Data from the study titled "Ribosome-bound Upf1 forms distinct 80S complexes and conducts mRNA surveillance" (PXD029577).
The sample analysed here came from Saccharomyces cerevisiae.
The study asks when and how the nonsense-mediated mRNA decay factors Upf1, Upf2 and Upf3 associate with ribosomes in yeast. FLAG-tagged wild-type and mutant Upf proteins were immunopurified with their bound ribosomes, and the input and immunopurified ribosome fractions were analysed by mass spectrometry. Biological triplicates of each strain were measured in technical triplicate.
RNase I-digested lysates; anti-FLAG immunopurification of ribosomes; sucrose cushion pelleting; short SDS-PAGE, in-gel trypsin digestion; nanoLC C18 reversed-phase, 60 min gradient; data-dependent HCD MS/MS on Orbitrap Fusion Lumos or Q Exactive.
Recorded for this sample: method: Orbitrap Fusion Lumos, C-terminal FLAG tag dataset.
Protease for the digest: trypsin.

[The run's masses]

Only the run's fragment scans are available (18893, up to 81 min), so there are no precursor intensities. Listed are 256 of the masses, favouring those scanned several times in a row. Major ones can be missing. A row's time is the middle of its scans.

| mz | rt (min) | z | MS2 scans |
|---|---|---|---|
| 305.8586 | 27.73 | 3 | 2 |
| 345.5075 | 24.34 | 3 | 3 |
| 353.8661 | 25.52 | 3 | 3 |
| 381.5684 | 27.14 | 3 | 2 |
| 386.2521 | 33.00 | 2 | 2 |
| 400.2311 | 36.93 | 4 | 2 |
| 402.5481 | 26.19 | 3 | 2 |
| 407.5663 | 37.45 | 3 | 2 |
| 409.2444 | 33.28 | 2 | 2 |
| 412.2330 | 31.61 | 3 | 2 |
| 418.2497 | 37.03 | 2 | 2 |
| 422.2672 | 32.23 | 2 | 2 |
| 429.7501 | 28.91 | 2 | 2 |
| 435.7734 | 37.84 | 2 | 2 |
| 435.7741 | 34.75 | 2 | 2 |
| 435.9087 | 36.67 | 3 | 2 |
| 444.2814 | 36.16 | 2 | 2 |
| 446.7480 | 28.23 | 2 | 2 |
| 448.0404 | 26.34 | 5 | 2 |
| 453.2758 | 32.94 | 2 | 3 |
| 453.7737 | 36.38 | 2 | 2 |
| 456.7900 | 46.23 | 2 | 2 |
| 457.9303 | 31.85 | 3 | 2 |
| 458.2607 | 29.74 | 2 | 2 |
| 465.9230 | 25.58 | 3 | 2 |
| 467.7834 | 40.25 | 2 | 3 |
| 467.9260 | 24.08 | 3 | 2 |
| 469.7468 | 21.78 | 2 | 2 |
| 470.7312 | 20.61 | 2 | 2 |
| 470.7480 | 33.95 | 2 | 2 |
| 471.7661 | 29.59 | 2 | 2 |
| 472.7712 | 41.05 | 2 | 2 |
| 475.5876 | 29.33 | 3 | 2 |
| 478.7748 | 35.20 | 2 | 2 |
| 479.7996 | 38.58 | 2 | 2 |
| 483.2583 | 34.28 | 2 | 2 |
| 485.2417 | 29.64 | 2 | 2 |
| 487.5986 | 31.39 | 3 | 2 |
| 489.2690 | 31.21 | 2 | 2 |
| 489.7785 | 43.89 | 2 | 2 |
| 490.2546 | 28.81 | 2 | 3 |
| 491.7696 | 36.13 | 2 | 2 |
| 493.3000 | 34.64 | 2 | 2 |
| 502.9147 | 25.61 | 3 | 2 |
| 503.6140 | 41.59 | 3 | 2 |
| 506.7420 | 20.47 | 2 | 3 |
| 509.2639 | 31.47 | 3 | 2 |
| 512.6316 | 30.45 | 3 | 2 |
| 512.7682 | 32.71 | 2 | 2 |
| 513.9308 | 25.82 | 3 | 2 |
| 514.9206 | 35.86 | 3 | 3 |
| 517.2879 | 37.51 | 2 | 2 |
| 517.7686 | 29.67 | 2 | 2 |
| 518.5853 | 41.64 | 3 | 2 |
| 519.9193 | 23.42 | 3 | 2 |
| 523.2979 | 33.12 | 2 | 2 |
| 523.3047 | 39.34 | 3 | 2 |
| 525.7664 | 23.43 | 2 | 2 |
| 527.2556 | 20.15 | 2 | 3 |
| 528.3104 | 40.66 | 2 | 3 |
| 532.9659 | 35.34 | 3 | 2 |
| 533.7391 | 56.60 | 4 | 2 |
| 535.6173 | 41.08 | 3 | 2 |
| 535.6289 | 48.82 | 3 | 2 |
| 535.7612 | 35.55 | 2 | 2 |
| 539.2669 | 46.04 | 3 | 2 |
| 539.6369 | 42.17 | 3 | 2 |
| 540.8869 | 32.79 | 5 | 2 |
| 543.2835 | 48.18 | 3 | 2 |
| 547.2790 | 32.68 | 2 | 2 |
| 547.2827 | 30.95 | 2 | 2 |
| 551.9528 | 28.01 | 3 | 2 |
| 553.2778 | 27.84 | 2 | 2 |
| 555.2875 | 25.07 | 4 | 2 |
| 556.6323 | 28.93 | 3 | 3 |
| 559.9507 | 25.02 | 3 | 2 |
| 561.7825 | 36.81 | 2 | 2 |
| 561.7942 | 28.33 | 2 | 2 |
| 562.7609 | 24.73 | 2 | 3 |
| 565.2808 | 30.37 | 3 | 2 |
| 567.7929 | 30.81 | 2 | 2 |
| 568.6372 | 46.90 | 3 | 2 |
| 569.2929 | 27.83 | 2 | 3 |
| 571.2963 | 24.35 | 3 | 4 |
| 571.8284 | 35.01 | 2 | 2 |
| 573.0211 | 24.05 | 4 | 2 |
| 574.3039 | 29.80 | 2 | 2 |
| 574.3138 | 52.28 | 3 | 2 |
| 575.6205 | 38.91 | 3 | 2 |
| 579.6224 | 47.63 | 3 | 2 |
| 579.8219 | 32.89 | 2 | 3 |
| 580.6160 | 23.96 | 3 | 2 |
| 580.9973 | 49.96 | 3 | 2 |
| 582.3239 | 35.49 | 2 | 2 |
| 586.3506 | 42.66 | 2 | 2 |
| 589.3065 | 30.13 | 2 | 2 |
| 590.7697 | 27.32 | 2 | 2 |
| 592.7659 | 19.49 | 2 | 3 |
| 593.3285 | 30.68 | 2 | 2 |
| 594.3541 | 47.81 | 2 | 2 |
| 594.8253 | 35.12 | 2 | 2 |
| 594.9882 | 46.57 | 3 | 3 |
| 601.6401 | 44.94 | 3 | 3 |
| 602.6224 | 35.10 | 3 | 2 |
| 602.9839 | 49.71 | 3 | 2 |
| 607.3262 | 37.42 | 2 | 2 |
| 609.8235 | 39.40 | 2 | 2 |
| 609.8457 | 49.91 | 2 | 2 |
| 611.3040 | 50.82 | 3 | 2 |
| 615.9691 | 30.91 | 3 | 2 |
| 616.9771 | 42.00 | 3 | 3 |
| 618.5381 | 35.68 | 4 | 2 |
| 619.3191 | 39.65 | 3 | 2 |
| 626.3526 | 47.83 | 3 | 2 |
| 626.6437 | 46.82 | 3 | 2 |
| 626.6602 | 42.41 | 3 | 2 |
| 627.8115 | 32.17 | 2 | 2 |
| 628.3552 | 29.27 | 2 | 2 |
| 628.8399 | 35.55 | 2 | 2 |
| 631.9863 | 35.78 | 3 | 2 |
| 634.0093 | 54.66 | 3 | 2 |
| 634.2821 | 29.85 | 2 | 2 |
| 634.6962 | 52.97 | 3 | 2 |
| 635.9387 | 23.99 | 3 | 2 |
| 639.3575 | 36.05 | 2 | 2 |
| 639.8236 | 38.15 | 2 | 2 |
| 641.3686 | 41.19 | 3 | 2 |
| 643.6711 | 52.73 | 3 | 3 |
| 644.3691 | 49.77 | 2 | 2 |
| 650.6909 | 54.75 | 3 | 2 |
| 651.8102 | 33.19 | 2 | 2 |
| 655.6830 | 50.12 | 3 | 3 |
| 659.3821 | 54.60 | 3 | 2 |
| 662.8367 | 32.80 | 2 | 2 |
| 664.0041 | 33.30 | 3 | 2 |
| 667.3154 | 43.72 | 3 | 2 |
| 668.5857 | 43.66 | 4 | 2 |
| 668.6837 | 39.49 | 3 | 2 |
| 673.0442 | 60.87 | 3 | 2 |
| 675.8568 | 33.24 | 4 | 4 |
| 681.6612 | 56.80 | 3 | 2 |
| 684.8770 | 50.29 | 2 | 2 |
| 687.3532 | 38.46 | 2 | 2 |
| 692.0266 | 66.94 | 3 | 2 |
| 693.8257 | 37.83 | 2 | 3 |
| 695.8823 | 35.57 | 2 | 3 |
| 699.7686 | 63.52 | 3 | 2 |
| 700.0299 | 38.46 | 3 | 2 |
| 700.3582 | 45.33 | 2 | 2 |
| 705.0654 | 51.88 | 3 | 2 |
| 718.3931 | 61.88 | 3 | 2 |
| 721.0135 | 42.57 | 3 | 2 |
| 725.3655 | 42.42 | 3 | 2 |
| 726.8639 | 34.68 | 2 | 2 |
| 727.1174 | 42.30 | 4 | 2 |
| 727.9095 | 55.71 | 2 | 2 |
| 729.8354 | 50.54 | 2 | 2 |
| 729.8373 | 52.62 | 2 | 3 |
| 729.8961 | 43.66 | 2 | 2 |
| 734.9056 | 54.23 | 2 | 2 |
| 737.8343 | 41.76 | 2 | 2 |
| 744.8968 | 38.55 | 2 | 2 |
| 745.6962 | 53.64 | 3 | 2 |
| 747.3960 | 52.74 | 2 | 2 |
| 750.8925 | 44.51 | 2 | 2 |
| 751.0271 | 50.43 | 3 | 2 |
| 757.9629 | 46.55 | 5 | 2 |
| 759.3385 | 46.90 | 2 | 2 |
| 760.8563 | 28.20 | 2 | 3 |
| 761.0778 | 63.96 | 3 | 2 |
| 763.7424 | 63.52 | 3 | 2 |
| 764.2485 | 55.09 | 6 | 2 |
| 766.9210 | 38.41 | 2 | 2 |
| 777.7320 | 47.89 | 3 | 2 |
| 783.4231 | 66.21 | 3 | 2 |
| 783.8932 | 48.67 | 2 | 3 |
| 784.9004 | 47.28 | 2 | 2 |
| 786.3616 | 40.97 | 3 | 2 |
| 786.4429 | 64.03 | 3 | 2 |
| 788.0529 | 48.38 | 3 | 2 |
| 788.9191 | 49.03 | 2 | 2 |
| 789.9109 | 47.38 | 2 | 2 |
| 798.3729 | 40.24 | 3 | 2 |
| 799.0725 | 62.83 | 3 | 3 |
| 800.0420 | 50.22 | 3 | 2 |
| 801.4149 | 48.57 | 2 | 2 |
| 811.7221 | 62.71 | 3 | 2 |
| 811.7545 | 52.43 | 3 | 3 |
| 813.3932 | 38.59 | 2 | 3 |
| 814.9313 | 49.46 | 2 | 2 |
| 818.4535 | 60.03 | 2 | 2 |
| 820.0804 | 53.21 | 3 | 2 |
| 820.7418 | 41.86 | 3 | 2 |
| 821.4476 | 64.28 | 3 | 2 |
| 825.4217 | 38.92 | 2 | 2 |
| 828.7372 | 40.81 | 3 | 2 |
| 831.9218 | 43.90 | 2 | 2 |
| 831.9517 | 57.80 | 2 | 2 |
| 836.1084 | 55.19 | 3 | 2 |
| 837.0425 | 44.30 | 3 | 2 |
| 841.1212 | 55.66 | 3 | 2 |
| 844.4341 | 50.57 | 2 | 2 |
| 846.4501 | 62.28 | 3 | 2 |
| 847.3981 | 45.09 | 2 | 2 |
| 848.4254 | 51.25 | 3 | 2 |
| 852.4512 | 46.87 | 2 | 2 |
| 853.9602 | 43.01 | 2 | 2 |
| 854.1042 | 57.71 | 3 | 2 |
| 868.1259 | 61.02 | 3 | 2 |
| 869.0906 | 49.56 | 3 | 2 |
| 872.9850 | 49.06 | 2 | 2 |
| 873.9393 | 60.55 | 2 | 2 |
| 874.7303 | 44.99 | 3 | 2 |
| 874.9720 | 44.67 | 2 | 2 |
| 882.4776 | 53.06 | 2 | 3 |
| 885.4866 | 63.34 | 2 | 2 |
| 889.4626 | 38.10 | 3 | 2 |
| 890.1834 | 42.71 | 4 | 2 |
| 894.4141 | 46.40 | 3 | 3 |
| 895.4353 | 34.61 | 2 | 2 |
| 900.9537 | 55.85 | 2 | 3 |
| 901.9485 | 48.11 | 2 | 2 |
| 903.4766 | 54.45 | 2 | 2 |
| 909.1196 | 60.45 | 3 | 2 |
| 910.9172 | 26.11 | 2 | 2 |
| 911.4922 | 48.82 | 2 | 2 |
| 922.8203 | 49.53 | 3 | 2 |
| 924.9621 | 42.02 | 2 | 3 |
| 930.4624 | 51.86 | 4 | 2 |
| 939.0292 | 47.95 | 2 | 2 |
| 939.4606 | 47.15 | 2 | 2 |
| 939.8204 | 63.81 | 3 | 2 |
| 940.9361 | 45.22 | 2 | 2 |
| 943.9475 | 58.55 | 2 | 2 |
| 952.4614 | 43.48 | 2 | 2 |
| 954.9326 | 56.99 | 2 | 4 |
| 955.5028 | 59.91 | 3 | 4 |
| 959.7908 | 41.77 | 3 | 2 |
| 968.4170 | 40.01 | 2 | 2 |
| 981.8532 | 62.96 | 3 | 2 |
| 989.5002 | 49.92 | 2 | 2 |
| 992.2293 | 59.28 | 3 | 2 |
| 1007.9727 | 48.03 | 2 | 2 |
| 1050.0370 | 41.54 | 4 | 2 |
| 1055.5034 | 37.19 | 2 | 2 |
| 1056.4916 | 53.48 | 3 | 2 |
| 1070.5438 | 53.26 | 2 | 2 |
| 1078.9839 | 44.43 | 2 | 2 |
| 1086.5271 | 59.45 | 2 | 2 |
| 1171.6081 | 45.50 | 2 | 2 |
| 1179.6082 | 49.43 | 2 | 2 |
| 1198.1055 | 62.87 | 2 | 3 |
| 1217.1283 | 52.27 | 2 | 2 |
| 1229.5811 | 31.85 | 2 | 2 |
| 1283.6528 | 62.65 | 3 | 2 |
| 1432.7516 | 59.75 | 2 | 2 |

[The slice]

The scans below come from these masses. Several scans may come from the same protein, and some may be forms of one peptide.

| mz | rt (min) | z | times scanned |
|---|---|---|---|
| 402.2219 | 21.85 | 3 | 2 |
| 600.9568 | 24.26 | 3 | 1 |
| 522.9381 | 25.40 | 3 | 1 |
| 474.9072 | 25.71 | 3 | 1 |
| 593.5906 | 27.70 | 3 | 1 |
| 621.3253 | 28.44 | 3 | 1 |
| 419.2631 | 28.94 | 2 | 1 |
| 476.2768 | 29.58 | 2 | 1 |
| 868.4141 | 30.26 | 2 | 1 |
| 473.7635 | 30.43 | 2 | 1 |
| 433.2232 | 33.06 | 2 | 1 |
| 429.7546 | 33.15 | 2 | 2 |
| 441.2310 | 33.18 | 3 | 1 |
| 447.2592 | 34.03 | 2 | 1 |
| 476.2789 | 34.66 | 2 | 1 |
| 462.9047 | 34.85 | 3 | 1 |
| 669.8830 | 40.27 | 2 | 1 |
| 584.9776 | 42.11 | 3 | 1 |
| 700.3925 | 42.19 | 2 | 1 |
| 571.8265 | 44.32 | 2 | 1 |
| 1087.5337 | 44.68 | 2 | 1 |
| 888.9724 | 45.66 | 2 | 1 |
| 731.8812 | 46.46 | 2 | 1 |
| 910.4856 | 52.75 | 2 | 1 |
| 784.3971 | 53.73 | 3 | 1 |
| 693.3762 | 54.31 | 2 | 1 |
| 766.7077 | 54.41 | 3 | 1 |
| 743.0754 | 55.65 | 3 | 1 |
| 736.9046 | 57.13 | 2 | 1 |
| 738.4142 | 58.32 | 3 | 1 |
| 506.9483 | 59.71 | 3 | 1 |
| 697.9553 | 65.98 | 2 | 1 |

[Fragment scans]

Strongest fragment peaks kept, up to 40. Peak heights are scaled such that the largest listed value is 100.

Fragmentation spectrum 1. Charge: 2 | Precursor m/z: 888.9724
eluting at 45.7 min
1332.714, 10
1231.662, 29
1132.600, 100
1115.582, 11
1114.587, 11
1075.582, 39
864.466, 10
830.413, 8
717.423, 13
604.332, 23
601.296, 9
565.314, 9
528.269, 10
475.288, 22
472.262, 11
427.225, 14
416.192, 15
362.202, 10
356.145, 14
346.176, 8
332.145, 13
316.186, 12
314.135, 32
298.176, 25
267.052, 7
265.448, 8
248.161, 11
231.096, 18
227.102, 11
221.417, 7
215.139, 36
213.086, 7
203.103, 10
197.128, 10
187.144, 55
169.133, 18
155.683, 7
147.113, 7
Explained peaks:
1132.600  y10
187.144  a2
1075.582  y9
215.139  b2
314.135  int TET-H2O
1231.662  y11
298.176  b3-H2O
604.332  y5
475.288  y4
231.096  int TE
416.192  int GPNF
427.225  b4-H2O
332.145  int TET
717.423  y6
316.186  b3
1115.582  y10-NH3
1114.587  y10-H2O
248.161  y2
864.466  y7
203.103  int TE-CO
528.269  b5-H2O
1332.714  y12
362.202  y3
197.128  b2-H2O
601.296  int PNFLE
213.086  int TE-H2O
147.113  y1
Best candidate: TLTETVGPNFLELNTK (very strong)
From: AP-1 accessory protein LAA1 (LAA1, P39526)

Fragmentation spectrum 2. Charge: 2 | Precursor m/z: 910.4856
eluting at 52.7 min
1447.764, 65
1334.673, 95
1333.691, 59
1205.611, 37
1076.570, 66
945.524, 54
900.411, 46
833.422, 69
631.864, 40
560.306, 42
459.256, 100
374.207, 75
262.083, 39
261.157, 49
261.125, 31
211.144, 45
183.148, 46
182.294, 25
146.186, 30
Explained peaks:
374.207  b3
1076.570  y9
1333.691  y11
945.524  y8
183.148  a2
211.144  b2
Best candidate: LPYLEQMQVVETLTR (strong)
From: DNA mismatch repair protein HSM3 (HSM3, P38348)

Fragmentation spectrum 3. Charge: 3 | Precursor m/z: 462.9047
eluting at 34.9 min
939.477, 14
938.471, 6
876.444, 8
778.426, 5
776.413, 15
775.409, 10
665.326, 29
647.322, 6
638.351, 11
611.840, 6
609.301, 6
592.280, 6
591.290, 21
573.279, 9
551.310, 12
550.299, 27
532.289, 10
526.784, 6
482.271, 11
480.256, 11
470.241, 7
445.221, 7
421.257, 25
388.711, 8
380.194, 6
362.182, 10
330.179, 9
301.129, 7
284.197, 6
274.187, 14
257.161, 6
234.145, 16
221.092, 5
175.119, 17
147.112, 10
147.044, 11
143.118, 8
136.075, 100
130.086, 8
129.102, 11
Explained peaks:
665.326  y5
550.299  y4
421.257  y3
591.290  b5-H2O
175.119  y1
274.187  y2
480.256  int IHTQ
362.182  b3-H2O
532.289  y4-H2O
445.221  y7-NH3(2+)
380.194  b3
609.301  b5
257.161  y2-NH3
592.280  b5-NH3
647.322  y5-H2O
Best candidate: EIHTQLDEFVR (very strong)
From: AP-1 accessory protein LAA1 (LAA1, P39526)

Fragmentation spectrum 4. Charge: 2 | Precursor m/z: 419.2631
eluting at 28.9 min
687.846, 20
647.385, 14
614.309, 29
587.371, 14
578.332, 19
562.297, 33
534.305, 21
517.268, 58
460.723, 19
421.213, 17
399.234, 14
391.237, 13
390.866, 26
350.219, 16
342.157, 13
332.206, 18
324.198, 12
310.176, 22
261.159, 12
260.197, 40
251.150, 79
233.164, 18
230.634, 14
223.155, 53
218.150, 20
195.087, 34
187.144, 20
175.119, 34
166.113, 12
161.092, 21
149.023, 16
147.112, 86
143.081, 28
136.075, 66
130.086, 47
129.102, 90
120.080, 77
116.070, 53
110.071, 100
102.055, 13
Explained peaks:
110.071  immonium H
129.102  y1-H2O
147.112  y1
251.150  b2
223.155  a2
130.086  y1-NH3
260.197  y2
578.332  b5
332.206  b3-H2O
350.219  b3
587.371  y5
Best candidate: HLVIDLK (very strong)
From: AP-1 accessory protein LAA1 (LAA1, P39526)

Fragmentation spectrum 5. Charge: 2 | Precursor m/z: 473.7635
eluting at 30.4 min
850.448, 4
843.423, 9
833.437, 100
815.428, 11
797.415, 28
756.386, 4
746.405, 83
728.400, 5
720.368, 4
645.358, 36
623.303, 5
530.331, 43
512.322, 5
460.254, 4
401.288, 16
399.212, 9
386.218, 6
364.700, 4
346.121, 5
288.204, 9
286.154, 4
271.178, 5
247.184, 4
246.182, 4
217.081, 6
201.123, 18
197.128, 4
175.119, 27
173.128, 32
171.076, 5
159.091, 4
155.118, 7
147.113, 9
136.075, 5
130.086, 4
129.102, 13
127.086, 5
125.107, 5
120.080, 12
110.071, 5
Explained peaks:
833.437  y7
746.405  y6
530.331  y4
645.358  y5
173.128  a2
175.119  y1
201.123  b2
401.288  y3
815.428  y7-H2O
288.204  y2
217.081  int TD
512.322  y4-H2O
728.400  y6-H2O
271.178  y2-NH3
364.700  y6-H2O(2+)
Best candidate: LSTDELIR (very strong)
From: DNA mismatch repair protein HSM3 (HSM3, P38348)

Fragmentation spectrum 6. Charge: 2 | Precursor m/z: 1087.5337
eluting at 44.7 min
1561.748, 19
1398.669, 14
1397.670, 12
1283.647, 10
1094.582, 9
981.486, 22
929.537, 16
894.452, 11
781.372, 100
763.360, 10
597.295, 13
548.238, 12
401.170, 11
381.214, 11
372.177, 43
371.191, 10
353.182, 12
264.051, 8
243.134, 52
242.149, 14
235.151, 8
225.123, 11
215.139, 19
Explained peaks:
781.372  y7
243.134  b2
372.177  b3
981.486  y9
215.139  a2
1398.669  y13 M+1
242.149  int LQ
597.295  y5
353.182  int ELQ-H2O
1397.670  y13
548.238  int PSSEF
894.452  y8
381.214  y3
225.123  b2-H2O
763.360  y7-H2O
371.191  int ELQ
1094.582  y10
Best candidate: IEELQYDSTLSLPSSEFSK as its M+1 isotope (strong)

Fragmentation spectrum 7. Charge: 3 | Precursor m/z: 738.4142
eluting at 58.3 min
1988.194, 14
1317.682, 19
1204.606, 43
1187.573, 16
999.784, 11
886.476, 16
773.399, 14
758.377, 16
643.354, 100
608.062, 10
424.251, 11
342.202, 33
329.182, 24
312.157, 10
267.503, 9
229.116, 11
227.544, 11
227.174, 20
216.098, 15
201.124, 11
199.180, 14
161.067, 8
Explained peaks:
643.354  y6
1204.606  y11
342.202  int LID
329.182  b3
227.174  int LL
1317.682  y12
1187.573  y11-NH3
886.476  y8
758.377  y7
216.098  int SQ
773.399  y14(2+)
199.180  int LL-CO
229.116  int ID
201.124  b2
424.251  b4-H2O
312.157  b3-NH3
Best candidate: ISQLLIDLLGNFKDPNSGIR (strong)
From: AP-1 accessory protein LAA1 (LAA1, P39526)

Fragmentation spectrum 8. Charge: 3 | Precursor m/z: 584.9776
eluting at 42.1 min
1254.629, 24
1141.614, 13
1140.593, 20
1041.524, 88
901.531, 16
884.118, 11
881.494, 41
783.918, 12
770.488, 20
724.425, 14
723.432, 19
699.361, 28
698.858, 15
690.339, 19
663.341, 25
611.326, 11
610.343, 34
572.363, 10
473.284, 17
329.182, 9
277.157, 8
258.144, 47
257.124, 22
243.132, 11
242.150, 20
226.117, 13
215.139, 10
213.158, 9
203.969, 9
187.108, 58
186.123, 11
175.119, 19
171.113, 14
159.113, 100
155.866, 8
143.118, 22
Explained peaks:
159.113  a2
1041.524  y9
187.108  b2
258.144  b3
881.494  y8
610.343  y5
663.341  y12(2+)
1254.629  y11
143.118  int VA-CO
257.124  int AAN
242.150  int AVA
1140.593  y10
690.339  y13-NH3(2+)
175.119  y1
723.432  y6
473.284  y4
698.858  y13(2+)
171.113  int VA
783.918  y15(2+)
Best candidate: SVAVAANVC[+57.0215]SALHNALR (very strong)
From: AP-1 accessory protein LAA1 (LAA1, P39526)

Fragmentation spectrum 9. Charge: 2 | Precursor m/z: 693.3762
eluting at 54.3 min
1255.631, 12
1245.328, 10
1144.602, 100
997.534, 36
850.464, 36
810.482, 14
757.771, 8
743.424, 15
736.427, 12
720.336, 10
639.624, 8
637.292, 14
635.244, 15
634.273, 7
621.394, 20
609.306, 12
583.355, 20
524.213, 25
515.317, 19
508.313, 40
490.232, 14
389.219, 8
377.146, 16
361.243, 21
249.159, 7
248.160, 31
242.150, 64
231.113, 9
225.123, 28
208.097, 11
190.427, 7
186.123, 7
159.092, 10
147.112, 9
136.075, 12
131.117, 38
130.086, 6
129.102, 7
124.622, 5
Explained peaks:
1144.602  y9
242.150  b2
508.313  y4
850.464  y7
997.534  y8
248.160  y2
225.123  b2-NH3
524.213  int FFND
361.243  y3
621.394  y5
377.146  int FND
490.232  int FNDI
736.427  y6
1255.631  y10-NH3
147.112  y1
389.219  b3
129.102  y1-H2O
130.086  y1-NH3
Best candidate: IQFFNDIFLTK (very strong)
From: AP-1 accessory protein LAA1 (LAA1, P39526)

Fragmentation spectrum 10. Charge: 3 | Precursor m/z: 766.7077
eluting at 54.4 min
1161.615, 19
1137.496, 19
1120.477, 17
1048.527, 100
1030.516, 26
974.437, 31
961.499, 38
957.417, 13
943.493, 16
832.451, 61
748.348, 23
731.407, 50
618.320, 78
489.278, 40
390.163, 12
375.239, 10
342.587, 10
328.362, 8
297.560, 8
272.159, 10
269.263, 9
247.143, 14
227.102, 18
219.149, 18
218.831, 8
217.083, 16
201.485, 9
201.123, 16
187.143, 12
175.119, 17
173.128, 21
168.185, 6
Explained peaks:
1048.527  y9
618.320  y5
832.451  y7
731.407  y6
489.278  y4
961.499  y8
974.437  b8
1030.516  y9-H2O
748.348  b6
173.128  int LS-CO
1161.615  y10
1137.496  b9
227.102  int PE
219.149  a2
175.119  y1
1120.477  b9-NH3
217.083  int SE
943.493  y8-H2O
201.123  int LS
247.143  b2
957.417  b8-NH3
390.163  int PEY
375.239  y3
Best candidate: VFLNNC[+57.0215]PEYLSETIENSLR (very strong)
From: AP-1 accessory protein LAA1 (LAA1, P39526)

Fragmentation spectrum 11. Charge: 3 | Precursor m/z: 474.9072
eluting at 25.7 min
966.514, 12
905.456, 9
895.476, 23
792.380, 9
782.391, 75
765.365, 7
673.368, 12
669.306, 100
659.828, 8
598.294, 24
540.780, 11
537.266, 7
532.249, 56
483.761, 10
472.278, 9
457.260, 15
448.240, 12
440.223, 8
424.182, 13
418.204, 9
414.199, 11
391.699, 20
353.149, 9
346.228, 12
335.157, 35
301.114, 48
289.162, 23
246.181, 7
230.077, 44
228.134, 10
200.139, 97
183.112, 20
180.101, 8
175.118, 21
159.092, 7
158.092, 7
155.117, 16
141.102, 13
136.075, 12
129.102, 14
Explained peaks:
669.306  y5
200.139  a2
782.391  y6
532.249  y4
301.114  int DNA
230.077  int DN
335.157  y5(2+)
598.294  y10(2+)
289.162  y2
895.476  y7
175.118  y1
391.699  y6(2+)
448.240  y7(2+)
966.514  y8
414.199  int IDNA
540.780  y9(2+)
228.134  b2
483.761  y8(2+)
418.204  y3
158.092  y1-NH3
765.365  y6-NH3
Best candidate: NIDNALLHNENR (very strong)
From: AP-1 accessory protein LAA1 (LAA1, P39526)

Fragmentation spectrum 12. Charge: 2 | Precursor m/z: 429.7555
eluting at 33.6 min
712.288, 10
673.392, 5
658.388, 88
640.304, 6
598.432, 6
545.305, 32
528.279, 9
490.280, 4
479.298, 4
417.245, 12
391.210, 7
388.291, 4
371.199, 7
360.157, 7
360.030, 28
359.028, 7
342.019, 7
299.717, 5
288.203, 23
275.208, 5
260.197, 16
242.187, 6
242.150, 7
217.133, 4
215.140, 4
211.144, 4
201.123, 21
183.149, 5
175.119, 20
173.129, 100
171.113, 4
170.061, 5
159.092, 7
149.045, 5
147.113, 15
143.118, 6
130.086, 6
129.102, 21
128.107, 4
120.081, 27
Explained peaks:
173.129  a2
658.388  y5
545.305  y4
288.203  y2
201.123  b2
175.119  y1
417.245  y3
528.279  y4-NH3
242.150  int LQ
Best candidate: SILQEIR (very strong)
From: Ribonuclease P/MRP protein subunit POP5 (POP5, P28005)

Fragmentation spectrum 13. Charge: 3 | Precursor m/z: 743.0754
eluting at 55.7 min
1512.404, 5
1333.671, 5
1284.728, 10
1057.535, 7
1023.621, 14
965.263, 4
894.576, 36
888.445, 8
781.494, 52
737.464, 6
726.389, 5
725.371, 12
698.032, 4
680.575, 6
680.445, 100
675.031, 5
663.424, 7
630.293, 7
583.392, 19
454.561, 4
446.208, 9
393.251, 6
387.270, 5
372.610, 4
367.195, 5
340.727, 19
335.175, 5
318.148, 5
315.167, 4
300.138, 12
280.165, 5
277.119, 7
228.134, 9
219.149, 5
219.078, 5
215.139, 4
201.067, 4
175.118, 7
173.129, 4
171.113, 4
Explained peaks:
781.494  b8
228.134  b2
175.118  y1
Best candidate: QVKAIAVAPGIVDTDM[+15.9949]QVSIR (weak)
From: Conserved protein (SCY_2821, A6ZVV5), if the peptide is right

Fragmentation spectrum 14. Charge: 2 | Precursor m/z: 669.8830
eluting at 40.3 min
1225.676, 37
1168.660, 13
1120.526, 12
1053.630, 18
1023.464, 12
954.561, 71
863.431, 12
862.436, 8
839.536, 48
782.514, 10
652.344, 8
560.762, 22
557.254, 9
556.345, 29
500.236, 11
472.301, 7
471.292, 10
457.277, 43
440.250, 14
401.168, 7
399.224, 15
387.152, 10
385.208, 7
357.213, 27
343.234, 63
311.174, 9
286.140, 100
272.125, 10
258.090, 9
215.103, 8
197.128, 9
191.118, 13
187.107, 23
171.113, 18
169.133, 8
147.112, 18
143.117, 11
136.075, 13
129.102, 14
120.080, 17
Explained peaks:
286.140  b3
954.561  y9
343.234  y3
839.536  y8
457.277  y4
1225.676  y12
556.345  y5
357.213  a4
187.107  int DV-CO
171.113  b2
1053.630  y10
147.112  y1
399.224  int DGLI
440.250  y4-NH3
129.102  y1-H2O
1168.660  y11
500.236  b5
143.117  a2
272.125  int GDV
782.514  y7
387.152  int GDVD
557.254  b6
197.128  int PV
311.174  int VNP
215.103  int DV
169.133  int PV-CO
385.208  b4
Best candidate: IGDVDGLIVNPVK (very strong)
From: Ribonuclease P/MRP protein subunit POP5 (POP5, P28005)

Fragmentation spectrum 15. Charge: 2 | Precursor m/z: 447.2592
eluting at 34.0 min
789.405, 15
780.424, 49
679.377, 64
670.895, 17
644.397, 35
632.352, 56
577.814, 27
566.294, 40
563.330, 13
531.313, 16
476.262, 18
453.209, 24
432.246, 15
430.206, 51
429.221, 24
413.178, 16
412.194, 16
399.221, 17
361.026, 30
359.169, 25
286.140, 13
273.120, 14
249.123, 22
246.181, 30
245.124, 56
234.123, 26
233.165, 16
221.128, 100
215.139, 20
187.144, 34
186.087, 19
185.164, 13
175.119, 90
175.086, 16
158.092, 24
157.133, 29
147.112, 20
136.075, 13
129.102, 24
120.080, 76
Explained peaks:
175.119  y1
679.377  y5
780.424  y6
566.294  y4
187.144  a2
453.209  y3
158.092  y1-NH3
215.139  b2
273.120  y2-NH3
136.075  immonium Y
Best candidate: ITLLYDR (very strong)
From: RNA-binding protein SGN1 (SGN1, P40561)

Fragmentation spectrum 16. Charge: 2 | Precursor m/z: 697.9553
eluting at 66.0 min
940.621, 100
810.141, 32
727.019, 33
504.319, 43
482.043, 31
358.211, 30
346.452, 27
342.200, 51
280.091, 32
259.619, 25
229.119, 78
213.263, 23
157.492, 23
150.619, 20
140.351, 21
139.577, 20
Explained peaks:
940.621  y8
229.119  b2
342.200  b3
504.319  y4
358.211  int PLF
Best candidate: EVIIPIILPLFK (strong)
From: AP-1 accessory protein LAA1 (LAA1, P39526)

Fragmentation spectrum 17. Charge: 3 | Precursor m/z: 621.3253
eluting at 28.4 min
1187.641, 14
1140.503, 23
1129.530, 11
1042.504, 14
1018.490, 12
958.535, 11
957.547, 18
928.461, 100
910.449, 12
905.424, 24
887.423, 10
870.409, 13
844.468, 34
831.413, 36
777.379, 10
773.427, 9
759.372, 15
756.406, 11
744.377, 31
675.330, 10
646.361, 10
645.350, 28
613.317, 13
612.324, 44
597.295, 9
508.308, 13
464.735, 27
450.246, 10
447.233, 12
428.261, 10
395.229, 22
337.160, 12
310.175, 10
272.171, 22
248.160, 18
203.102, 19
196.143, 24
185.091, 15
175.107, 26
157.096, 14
Explained peaks:
844.468  y7
175.107  a2
905.424  b8
395.229  y3
203.102  b2
248.160  y2
957.547  y8
185.091  b2-H2O
1187.641  y10
508.308  y4
337.160  int AQH
1018.490  b9
756.406  y6-NH3
450.246  int IAQH
887.423  b8-H2O
675.330  b6
773.427  y6
Best candidate: TTTDKQTEIAQHIFTK (very strong)
From: Methionine--tRNA ligase, cytoplasmic (MES1, P00958)

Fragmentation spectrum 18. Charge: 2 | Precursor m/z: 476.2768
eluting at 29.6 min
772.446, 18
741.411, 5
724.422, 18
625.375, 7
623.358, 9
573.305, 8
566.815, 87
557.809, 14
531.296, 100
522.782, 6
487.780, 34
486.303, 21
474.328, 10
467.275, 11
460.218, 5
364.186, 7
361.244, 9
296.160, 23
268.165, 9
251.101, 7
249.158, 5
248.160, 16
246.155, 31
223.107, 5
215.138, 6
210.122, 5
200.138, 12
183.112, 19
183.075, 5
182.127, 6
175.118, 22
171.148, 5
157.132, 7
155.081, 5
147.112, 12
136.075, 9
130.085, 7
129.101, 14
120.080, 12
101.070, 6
Explained peaks:
724.422  y6
248.160  y2
129.101  y1-H2O
200.138  a2
147.112  y1
467.275  parent-H2O(2+)
474.328  y4
136.075  immonium Y
361.244  y3
573.305  b5-H2O
364.186  int SYL
130.085  y1-NH3
101.070  a1
460.218  b4-H2O
210.122  b2-H2O
Best candidate: QVSYLLTK (very strong)
From: AP-1 accessory protein LAA1 (LAA1, P39526)

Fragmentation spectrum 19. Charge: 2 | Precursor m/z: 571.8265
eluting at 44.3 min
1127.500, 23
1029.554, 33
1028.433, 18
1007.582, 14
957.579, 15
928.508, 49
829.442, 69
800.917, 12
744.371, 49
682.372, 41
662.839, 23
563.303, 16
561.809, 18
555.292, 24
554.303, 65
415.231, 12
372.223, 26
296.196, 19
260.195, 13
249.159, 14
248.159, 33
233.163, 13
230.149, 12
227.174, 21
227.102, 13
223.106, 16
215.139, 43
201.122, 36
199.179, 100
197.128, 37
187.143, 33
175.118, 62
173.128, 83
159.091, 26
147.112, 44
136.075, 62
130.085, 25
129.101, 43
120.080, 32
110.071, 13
Explained peaks:
829.442  y7
928.508  y8
147.112  y1
129.101  y1-H2O
215.139  b2
682.372  y6
197.128  b2-H2O
1029.554  y9
187.143  a2
120.080  immonium F
130.085  y1-NH3
296.196  b3-H2O
260.195  y2
Best candidate: ITVFSTSFIK (very strong)
From: AP-1 accessory protein LAA1 (LAA1, P39526)

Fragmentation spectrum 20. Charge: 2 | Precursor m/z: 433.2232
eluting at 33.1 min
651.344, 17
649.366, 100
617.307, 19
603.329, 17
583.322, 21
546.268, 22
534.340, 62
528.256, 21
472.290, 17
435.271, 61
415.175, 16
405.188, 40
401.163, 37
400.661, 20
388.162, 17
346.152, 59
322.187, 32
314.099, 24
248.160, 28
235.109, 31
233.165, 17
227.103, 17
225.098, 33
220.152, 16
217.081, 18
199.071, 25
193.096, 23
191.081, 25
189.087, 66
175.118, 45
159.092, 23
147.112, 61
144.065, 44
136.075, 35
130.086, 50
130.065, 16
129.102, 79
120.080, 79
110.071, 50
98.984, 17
Explained peaks:
649.366  y5
120.080  immonium F
189.087  a2
534.340  y4
435.271  y3
175.118  y1
322.187  y2
199.071  b2-H2O
314.099  b3-H2O
217.081  b2
Best candidate: DTDVLFR (very strong)
From: Importin beta-like protein KAP122 (KAP122, P32767)

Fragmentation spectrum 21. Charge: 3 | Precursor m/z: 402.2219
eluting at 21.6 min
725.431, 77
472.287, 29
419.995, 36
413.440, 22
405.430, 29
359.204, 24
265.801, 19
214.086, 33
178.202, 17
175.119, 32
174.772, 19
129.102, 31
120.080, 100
Explained peaks:
120.080  immonium F
725.431  y7
175.119  y1
472.287  y4
359.204  y3
Best candidate: FM[+15.9949]GKPGVLSPR (strong)
From: Holocytochrome-c synthase (CYC3, P06182)

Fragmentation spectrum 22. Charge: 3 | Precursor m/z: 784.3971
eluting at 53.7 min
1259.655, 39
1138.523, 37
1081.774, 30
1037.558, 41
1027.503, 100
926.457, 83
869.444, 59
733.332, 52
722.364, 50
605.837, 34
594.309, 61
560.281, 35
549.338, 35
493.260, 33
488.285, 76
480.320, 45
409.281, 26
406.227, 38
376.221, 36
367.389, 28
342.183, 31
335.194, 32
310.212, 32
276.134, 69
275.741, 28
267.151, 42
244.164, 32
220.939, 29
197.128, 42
Explained peaks:
1027.503  y10
926.457  y9
276.134  int FQ
594.309  y6
869.444  y8
733.332  b6-NH3
722.364  y7
267.151  a2
406.227  y4
1138.523  y11-NH3
493.260  y5
335.194  y3
Best candidate: FFNQNVISVFQTGFQTSASTK (strong)
From: Importin beta-like protein KAP122 (KAP122, P32767)

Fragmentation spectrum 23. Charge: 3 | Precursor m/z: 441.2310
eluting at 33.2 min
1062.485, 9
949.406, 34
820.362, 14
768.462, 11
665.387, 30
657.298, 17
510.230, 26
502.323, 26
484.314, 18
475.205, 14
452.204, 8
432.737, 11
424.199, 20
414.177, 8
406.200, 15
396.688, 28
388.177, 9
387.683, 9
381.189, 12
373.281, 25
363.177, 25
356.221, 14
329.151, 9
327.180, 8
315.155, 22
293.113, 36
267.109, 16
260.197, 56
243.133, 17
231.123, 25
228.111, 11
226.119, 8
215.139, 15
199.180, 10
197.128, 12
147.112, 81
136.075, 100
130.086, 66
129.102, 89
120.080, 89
Explained peaks:
136.075  immonium Y
129.102  y1-H2O
120.080  immonium F
147.112  y1
130.086  y1-NH3
260.197  y2
293.113  int YE
949.406  b7
665.387  y5
510.230  b4
502.323  y4
363.177  b3-H2O
373.281  y3
484.314  y4-H2O
657.298  b5
243.133  int EI
267.109  int HE
406.200  int YEI
215.139  int EI-CO
475.205  b7(2+)
820.362  b6
381.189  b3
1062.485  b8
329.151  b5(2+)
414.177  int HEF
226.119  b2-H2O
Best candidate: DKHEFYEILK (very strong)
From: Protein HLJ1 (HLJ1, P48353)

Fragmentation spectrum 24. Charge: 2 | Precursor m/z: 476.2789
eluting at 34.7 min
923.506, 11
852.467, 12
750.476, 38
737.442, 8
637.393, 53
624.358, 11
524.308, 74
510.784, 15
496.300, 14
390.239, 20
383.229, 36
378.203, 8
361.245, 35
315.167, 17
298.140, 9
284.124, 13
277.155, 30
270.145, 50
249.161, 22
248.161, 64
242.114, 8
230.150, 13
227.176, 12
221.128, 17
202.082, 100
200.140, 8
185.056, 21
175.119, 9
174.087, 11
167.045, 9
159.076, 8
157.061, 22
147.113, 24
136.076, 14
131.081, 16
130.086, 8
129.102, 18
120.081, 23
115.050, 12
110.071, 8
Explained peaks:
202.082  b2
524.308  y4
248.161  y2
637.393  y5
750.476  y6
361.245  y3
277.155  int LY
147.113  y1
249.161  int LY-CO
185.056  b2-NH3
390.239  int LLY
129.102  y1-H2O
315.167  b3
136.076  immonium Y
230.150  y2-H2O
227.176  int LL
174.087  a2
298.140  b3-NH3
130.086  y1-NH3
378.203  int YLT
Best candidate: SNLLYLTK (very strong)
From: Importin beta-like protein KAP122 (KAP122, P32767)

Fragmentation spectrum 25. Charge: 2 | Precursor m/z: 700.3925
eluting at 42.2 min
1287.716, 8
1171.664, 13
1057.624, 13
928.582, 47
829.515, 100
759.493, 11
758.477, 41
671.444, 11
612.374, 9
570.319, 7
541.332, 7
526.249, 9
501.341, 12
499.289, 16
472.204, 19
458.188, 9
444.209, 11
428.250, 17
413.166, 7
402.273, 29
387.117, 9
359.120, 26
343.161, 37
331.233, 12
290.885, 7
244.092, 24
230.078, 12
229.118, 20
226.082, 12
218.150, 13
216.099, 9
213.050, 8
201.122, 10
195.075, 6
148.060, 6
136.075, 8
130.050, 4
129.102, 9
Explained peaks:
829.515  y9
928.582  y10
758.477  y8
343.161  b3
402.273  y4
359.120  int DNE
244.092  int NE
229.118  b2
472.204  b4
1057.624  y11
1171.664  y12
218.150  y2
501.341  y5
331.233  y3
226.082  int NE-H2O
230.078  int DN
671.444  y7
444.209  a4
201.122  a2
216.099  int ASG
458.188  int DNEV
129.102  y1-H2O
Best candidate: IDNEVASGIVALAK (very strong)
From: AP-1 accessory protein LAA1 (LAA1, P39526)

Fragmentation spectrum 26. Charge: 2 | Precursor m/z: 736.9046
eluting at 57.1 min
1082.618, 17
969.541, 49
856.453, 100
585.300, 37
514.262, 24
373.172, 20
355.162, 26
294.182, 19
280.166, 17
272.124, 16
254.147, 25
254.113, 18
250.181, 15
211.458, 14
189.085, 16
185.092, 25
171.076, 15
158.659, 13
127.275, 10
Explained peaks:
856.453  y8
969.541  y9
585.300  y5
514.262  y4
373.172  b4-H2O
294.182  y2
1082.618  y10
189.085  b2
272.124  b3-H2O
171.076  b2-H2O
Best candidate: TSTTLIGTLAGYFK (very strong)
From: Importin beta-like protein KAP122 (KAP122, P32767)

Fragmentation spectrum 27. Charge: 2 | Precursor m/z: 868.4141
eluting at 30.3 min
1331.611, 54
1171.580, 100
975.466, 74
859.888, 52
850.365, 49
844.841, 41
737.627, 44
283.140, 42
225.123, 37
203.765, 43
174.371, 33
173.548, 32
Explained peaks:
1171.580  y10
975.466  y8
1331.611  y11
859.888  parent-NH3(2+)
225.123  b2-NH3
Best candidate: QLYC[+57.0215]PVHNSYLADR (weak)
From: Methionine--tRNA ligase, cytoplasmic (MES1, P00958), if the peptide is right

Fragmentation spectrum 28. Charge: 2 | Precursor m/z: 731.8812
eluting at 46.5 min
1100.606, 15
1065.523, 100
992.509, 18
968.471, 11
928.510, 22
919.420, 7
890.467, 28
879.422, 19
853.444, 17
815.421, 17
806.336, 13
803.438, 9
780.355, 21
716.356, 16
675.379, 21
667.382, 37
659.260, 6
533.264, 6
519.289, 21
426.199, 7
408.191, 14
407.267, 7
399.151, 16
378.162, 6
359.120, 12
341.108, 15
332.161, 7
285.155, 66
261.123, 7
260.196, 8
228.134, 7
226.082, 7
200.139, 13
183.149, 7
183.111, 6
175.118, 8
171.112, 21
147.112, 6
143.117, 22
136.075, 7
Explained peaks:
1065.523  y9
285.155  b3
667.382  y5
143.117  a2
171.112  b2
853.444  y7
399.151  int PDGE
408.191  int PYF
200.139  int LN-CO
968.471  y8
260.196  y2
261.123  int PY
136.075  immonium Y
228.134  int LN
407.267  y3
533.264  y9(2+)
147.112  y1
Best candidate: GLNLPDGEPYFLK (very strong)
From: Importin beta-like protein KAP122 (KAP122, P32767)

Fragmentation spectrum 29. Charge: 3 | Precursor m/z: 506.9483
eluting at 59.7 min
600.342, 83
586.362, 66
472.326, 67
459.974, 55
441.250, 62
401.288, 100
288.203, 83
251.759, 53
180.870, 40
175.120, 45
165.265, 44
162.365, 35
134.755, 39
Explained peaks:
401.288  y3
600.342  b5
288.203  y2
472.326  y4
586.362  y5
175.120  y1
Best candidate: EPFLLFDANAILR (very strong)
From: Methionine--tRNA ligase, cytoplasmic (MES1, P00958)

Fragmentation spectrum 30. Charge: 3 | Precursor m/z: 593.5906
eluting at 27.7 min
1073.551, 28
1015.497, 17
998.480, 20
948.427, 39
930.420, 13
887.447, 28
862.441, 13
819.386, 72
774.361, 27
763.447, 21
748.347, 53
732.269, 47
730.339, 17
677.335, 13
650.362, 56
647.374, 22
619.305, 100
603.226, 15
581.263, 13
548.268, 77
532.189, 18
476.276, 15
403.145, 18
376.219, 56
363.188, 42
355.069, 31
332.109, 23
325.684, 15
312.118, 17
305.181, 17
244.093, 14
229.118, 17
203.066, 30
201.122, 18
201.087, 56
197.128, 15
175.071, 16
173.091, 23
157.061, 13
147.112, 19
Explained peaks:
619.305  y7
548.268  y6
819.386  y9
376.219  y4
201.087  int EA
748.347  y8
732.269  b7
948.427  y10
203.066  b2
173.091  int EA-CO
332.109  b3
147.112  y1
532.189  b5
201.122  int EV-CO
403.145  b4
229.118  int EV
730.339  y8-H2O
305.181  y3
175.071  a2
603.226  b6
244.093  int AGD
930.420  y10-H2O
Best candidate: SDEAEAEVEAEAGDAGTK (very strong)
From: Eukaryotic initiation factor 4F subunit p150 (TIF4631, P39935)

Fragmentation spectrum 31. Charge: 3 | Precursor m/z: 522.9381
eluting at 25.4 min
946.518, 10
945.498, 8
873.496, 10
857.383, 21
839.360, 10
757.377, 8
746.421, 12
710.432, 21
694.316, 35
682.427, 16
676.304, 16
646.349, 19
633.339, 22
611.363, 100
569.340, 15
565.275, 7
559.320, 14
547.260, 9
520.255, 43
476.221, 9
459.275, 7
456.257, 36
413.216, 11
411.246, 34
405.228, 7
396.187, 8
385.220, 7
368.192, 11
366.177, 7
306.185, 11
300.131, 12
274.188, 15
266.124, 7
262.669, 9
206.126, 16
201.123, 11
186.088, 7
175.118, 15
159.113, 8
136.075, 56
Explained peaks:
611.363  y5
136.075  immonium Y
694.316  b6
411.246  y3
710.432  y6
857.383  b7
676.304  b6-H2O
206.126  y3(2+)
274.188  y2
175.118  y1
306.185  y5(2+)
201.123  a2
873.496  y7
547.260  b5-H2O
476.221  b4-H2O
262.669  y4(2+)
565.275  b5
266.124  int HQ
366.177  b3
Best candidate: EVHQAEYVSLHVR (very strong)
From: N-terminal acetyltransferase A complex catalytic subunit ARD1 (ARD1, P07347)

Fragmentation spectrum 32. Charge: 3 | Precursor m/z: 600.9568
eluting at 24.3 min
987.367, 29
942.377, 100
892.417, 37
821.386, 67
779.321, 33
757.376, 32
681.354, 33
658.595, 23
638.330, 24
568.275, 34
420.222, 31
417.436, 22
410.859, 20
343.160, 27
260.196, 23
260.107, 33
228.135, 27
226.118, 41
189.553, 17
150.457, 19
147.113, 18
Explained peaks:
821.386  y7
892.417  y8
568.275  b5
681.354  b6
343.160  b3
228.135  b2
260.196  y2
147.113  y1
Best candidate: INDPQLNNAGNENM[+15.9949]IK (very strong)
From: Importin beta-like protein KAP122 (KAP122, P32767)

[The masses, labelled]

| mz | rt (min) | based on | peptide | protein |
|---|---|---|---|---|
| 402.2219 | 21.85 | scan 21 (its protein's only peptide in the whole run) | FM[+15.9949]GKPGVLSPR | CYC3 (rests on one peptide) |
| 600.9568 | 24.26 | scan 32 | INDPQLNNAGNENM[+15.9949]IK | KAP122 |
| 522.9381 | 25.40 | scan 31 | EVHQAEYVSLHVR | ARD1 |
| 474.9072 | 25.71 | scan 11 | NIDNALLHNENR | LAA1 |
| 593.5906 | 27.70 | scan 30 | SDEAEAEVEAEAGDAGTK | TIF4631 |
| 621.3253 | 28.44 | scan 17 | TTTDKQTEIAQHIFTK | MES1 |
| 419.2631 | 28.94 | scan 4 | HLVIDLK | LAA1 |
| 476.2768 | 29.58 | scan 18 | QVSYLLTK | LAA1 |
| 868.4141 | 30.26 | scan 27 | QLYC[+57.0215]PVHNSYLADR (uncertain) | MES1, if the peptide is right |
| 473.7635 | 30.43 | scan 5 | LSTDELIR | HSM3 |
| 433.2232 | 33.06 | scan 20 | DTDVLFR | KAP122 |
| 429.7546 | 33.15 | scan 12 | SILQEIR | POP5 |
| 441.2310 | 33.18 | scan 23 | DKHEFYEILK | HLJ1 |
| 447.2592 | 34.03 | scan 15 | ITLLYDR | SGN1 |
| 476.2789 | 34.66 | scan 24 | SNLLYLTK | KAP122 |
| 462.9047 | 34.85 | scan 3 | EIHTQLDEFVR | LAA1 |
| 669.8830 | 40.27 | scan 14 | IGDVDGLIVNPVK | POP5 |
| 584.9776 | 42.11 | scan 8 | SVAVAANVC[+57.0215]SALHNALR | LAA1 |
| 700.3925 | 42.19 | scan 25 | IDNEVASGIVALAK | LAA1 |
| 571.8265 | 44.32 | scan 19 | ITVFSTSFIK | LAA1 |
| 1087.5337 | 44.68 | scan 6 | IEELQYDSTLSLPSSEFSK as its M+1 isotope | - |
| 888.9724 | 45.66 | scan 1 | TLTETVGPNFLELNTK | LAA1 |
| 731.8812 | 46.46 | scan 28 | GLNLPDGEPYFLK | KAP122 |
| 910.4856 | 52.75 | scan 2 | LPYLEQMQVVETLTR | HSM3 |
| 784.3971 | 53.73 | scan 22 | FFNQNVISVFQTGFQTSASTK | KAP122 |
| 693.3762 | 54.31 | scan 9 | IQFFNDIFLTK | LAA1 |
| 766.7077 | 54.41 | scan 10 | VFLNNC[+57.0215]PEYLSETIENSLR | LAA1 |
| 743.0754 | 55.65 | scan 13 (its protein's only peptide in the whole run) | QVKAIAVAPGIVDTDM[+15.9949]QVSIR (uncertain) | Conserved protein (A6ZVV5), if the peptide is right (rests on one peptide) |
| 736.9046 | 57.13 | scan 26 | TSTTLIGTLAGYFK | KAP122 |
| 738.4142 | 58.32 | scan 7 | ISQLLIDLLGNFKDPNSGIR | LAA1 |
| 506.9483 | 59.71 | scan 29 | EPFLLFDANAILR | MES1 |
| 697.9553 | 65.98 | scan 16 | EVIIPIILPLFK | LAA1 |

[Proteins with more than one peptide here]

- Scans 1, 3, 4, 7, 8, 9, 10, 11, 16, 18, 19 and 25: 12 peptides of AP-1 accessory protein LAA1 (LAA1, P39526). These scans cover residues 47-57, 501-519, 563-572, 662-669, 683-694, 897-913, 937-947, 1046-1052, 1098-1113, 1452-1471, 1779-1790 and 1953-1966 of its 2014 residues.
- Scans 2 and 5: 2 peptides of DNA mismatch repair protein HSM3 (HSM3, P38348). These scans cover residues 163-170 and 382-396 of its 480 residues.
- Scans 12 and 14: 2 peptides of Ribonuclease P/MRP protein subunit POP5 (POP5, P28005). These scans cover residues 47-53 and 106-118 of its 173 residues.
- Scans 17 and 29: 2 peptides of Methionine--tRNA ligase, cytoplasmic (MES1, P00958). These scans cover residues 54-66 and 289-304 of its 751 residues. Scan 27 may belong here too.
- Scans 20, 22, 24, 26, 28 and 32: 6 peptides of Importin beta-like protein KAP122 (KAP122, P32767). These scans cover residues 85-92, 125-140, 537-543, 575-595, 607-620 and 834-846 of its 1081 residues.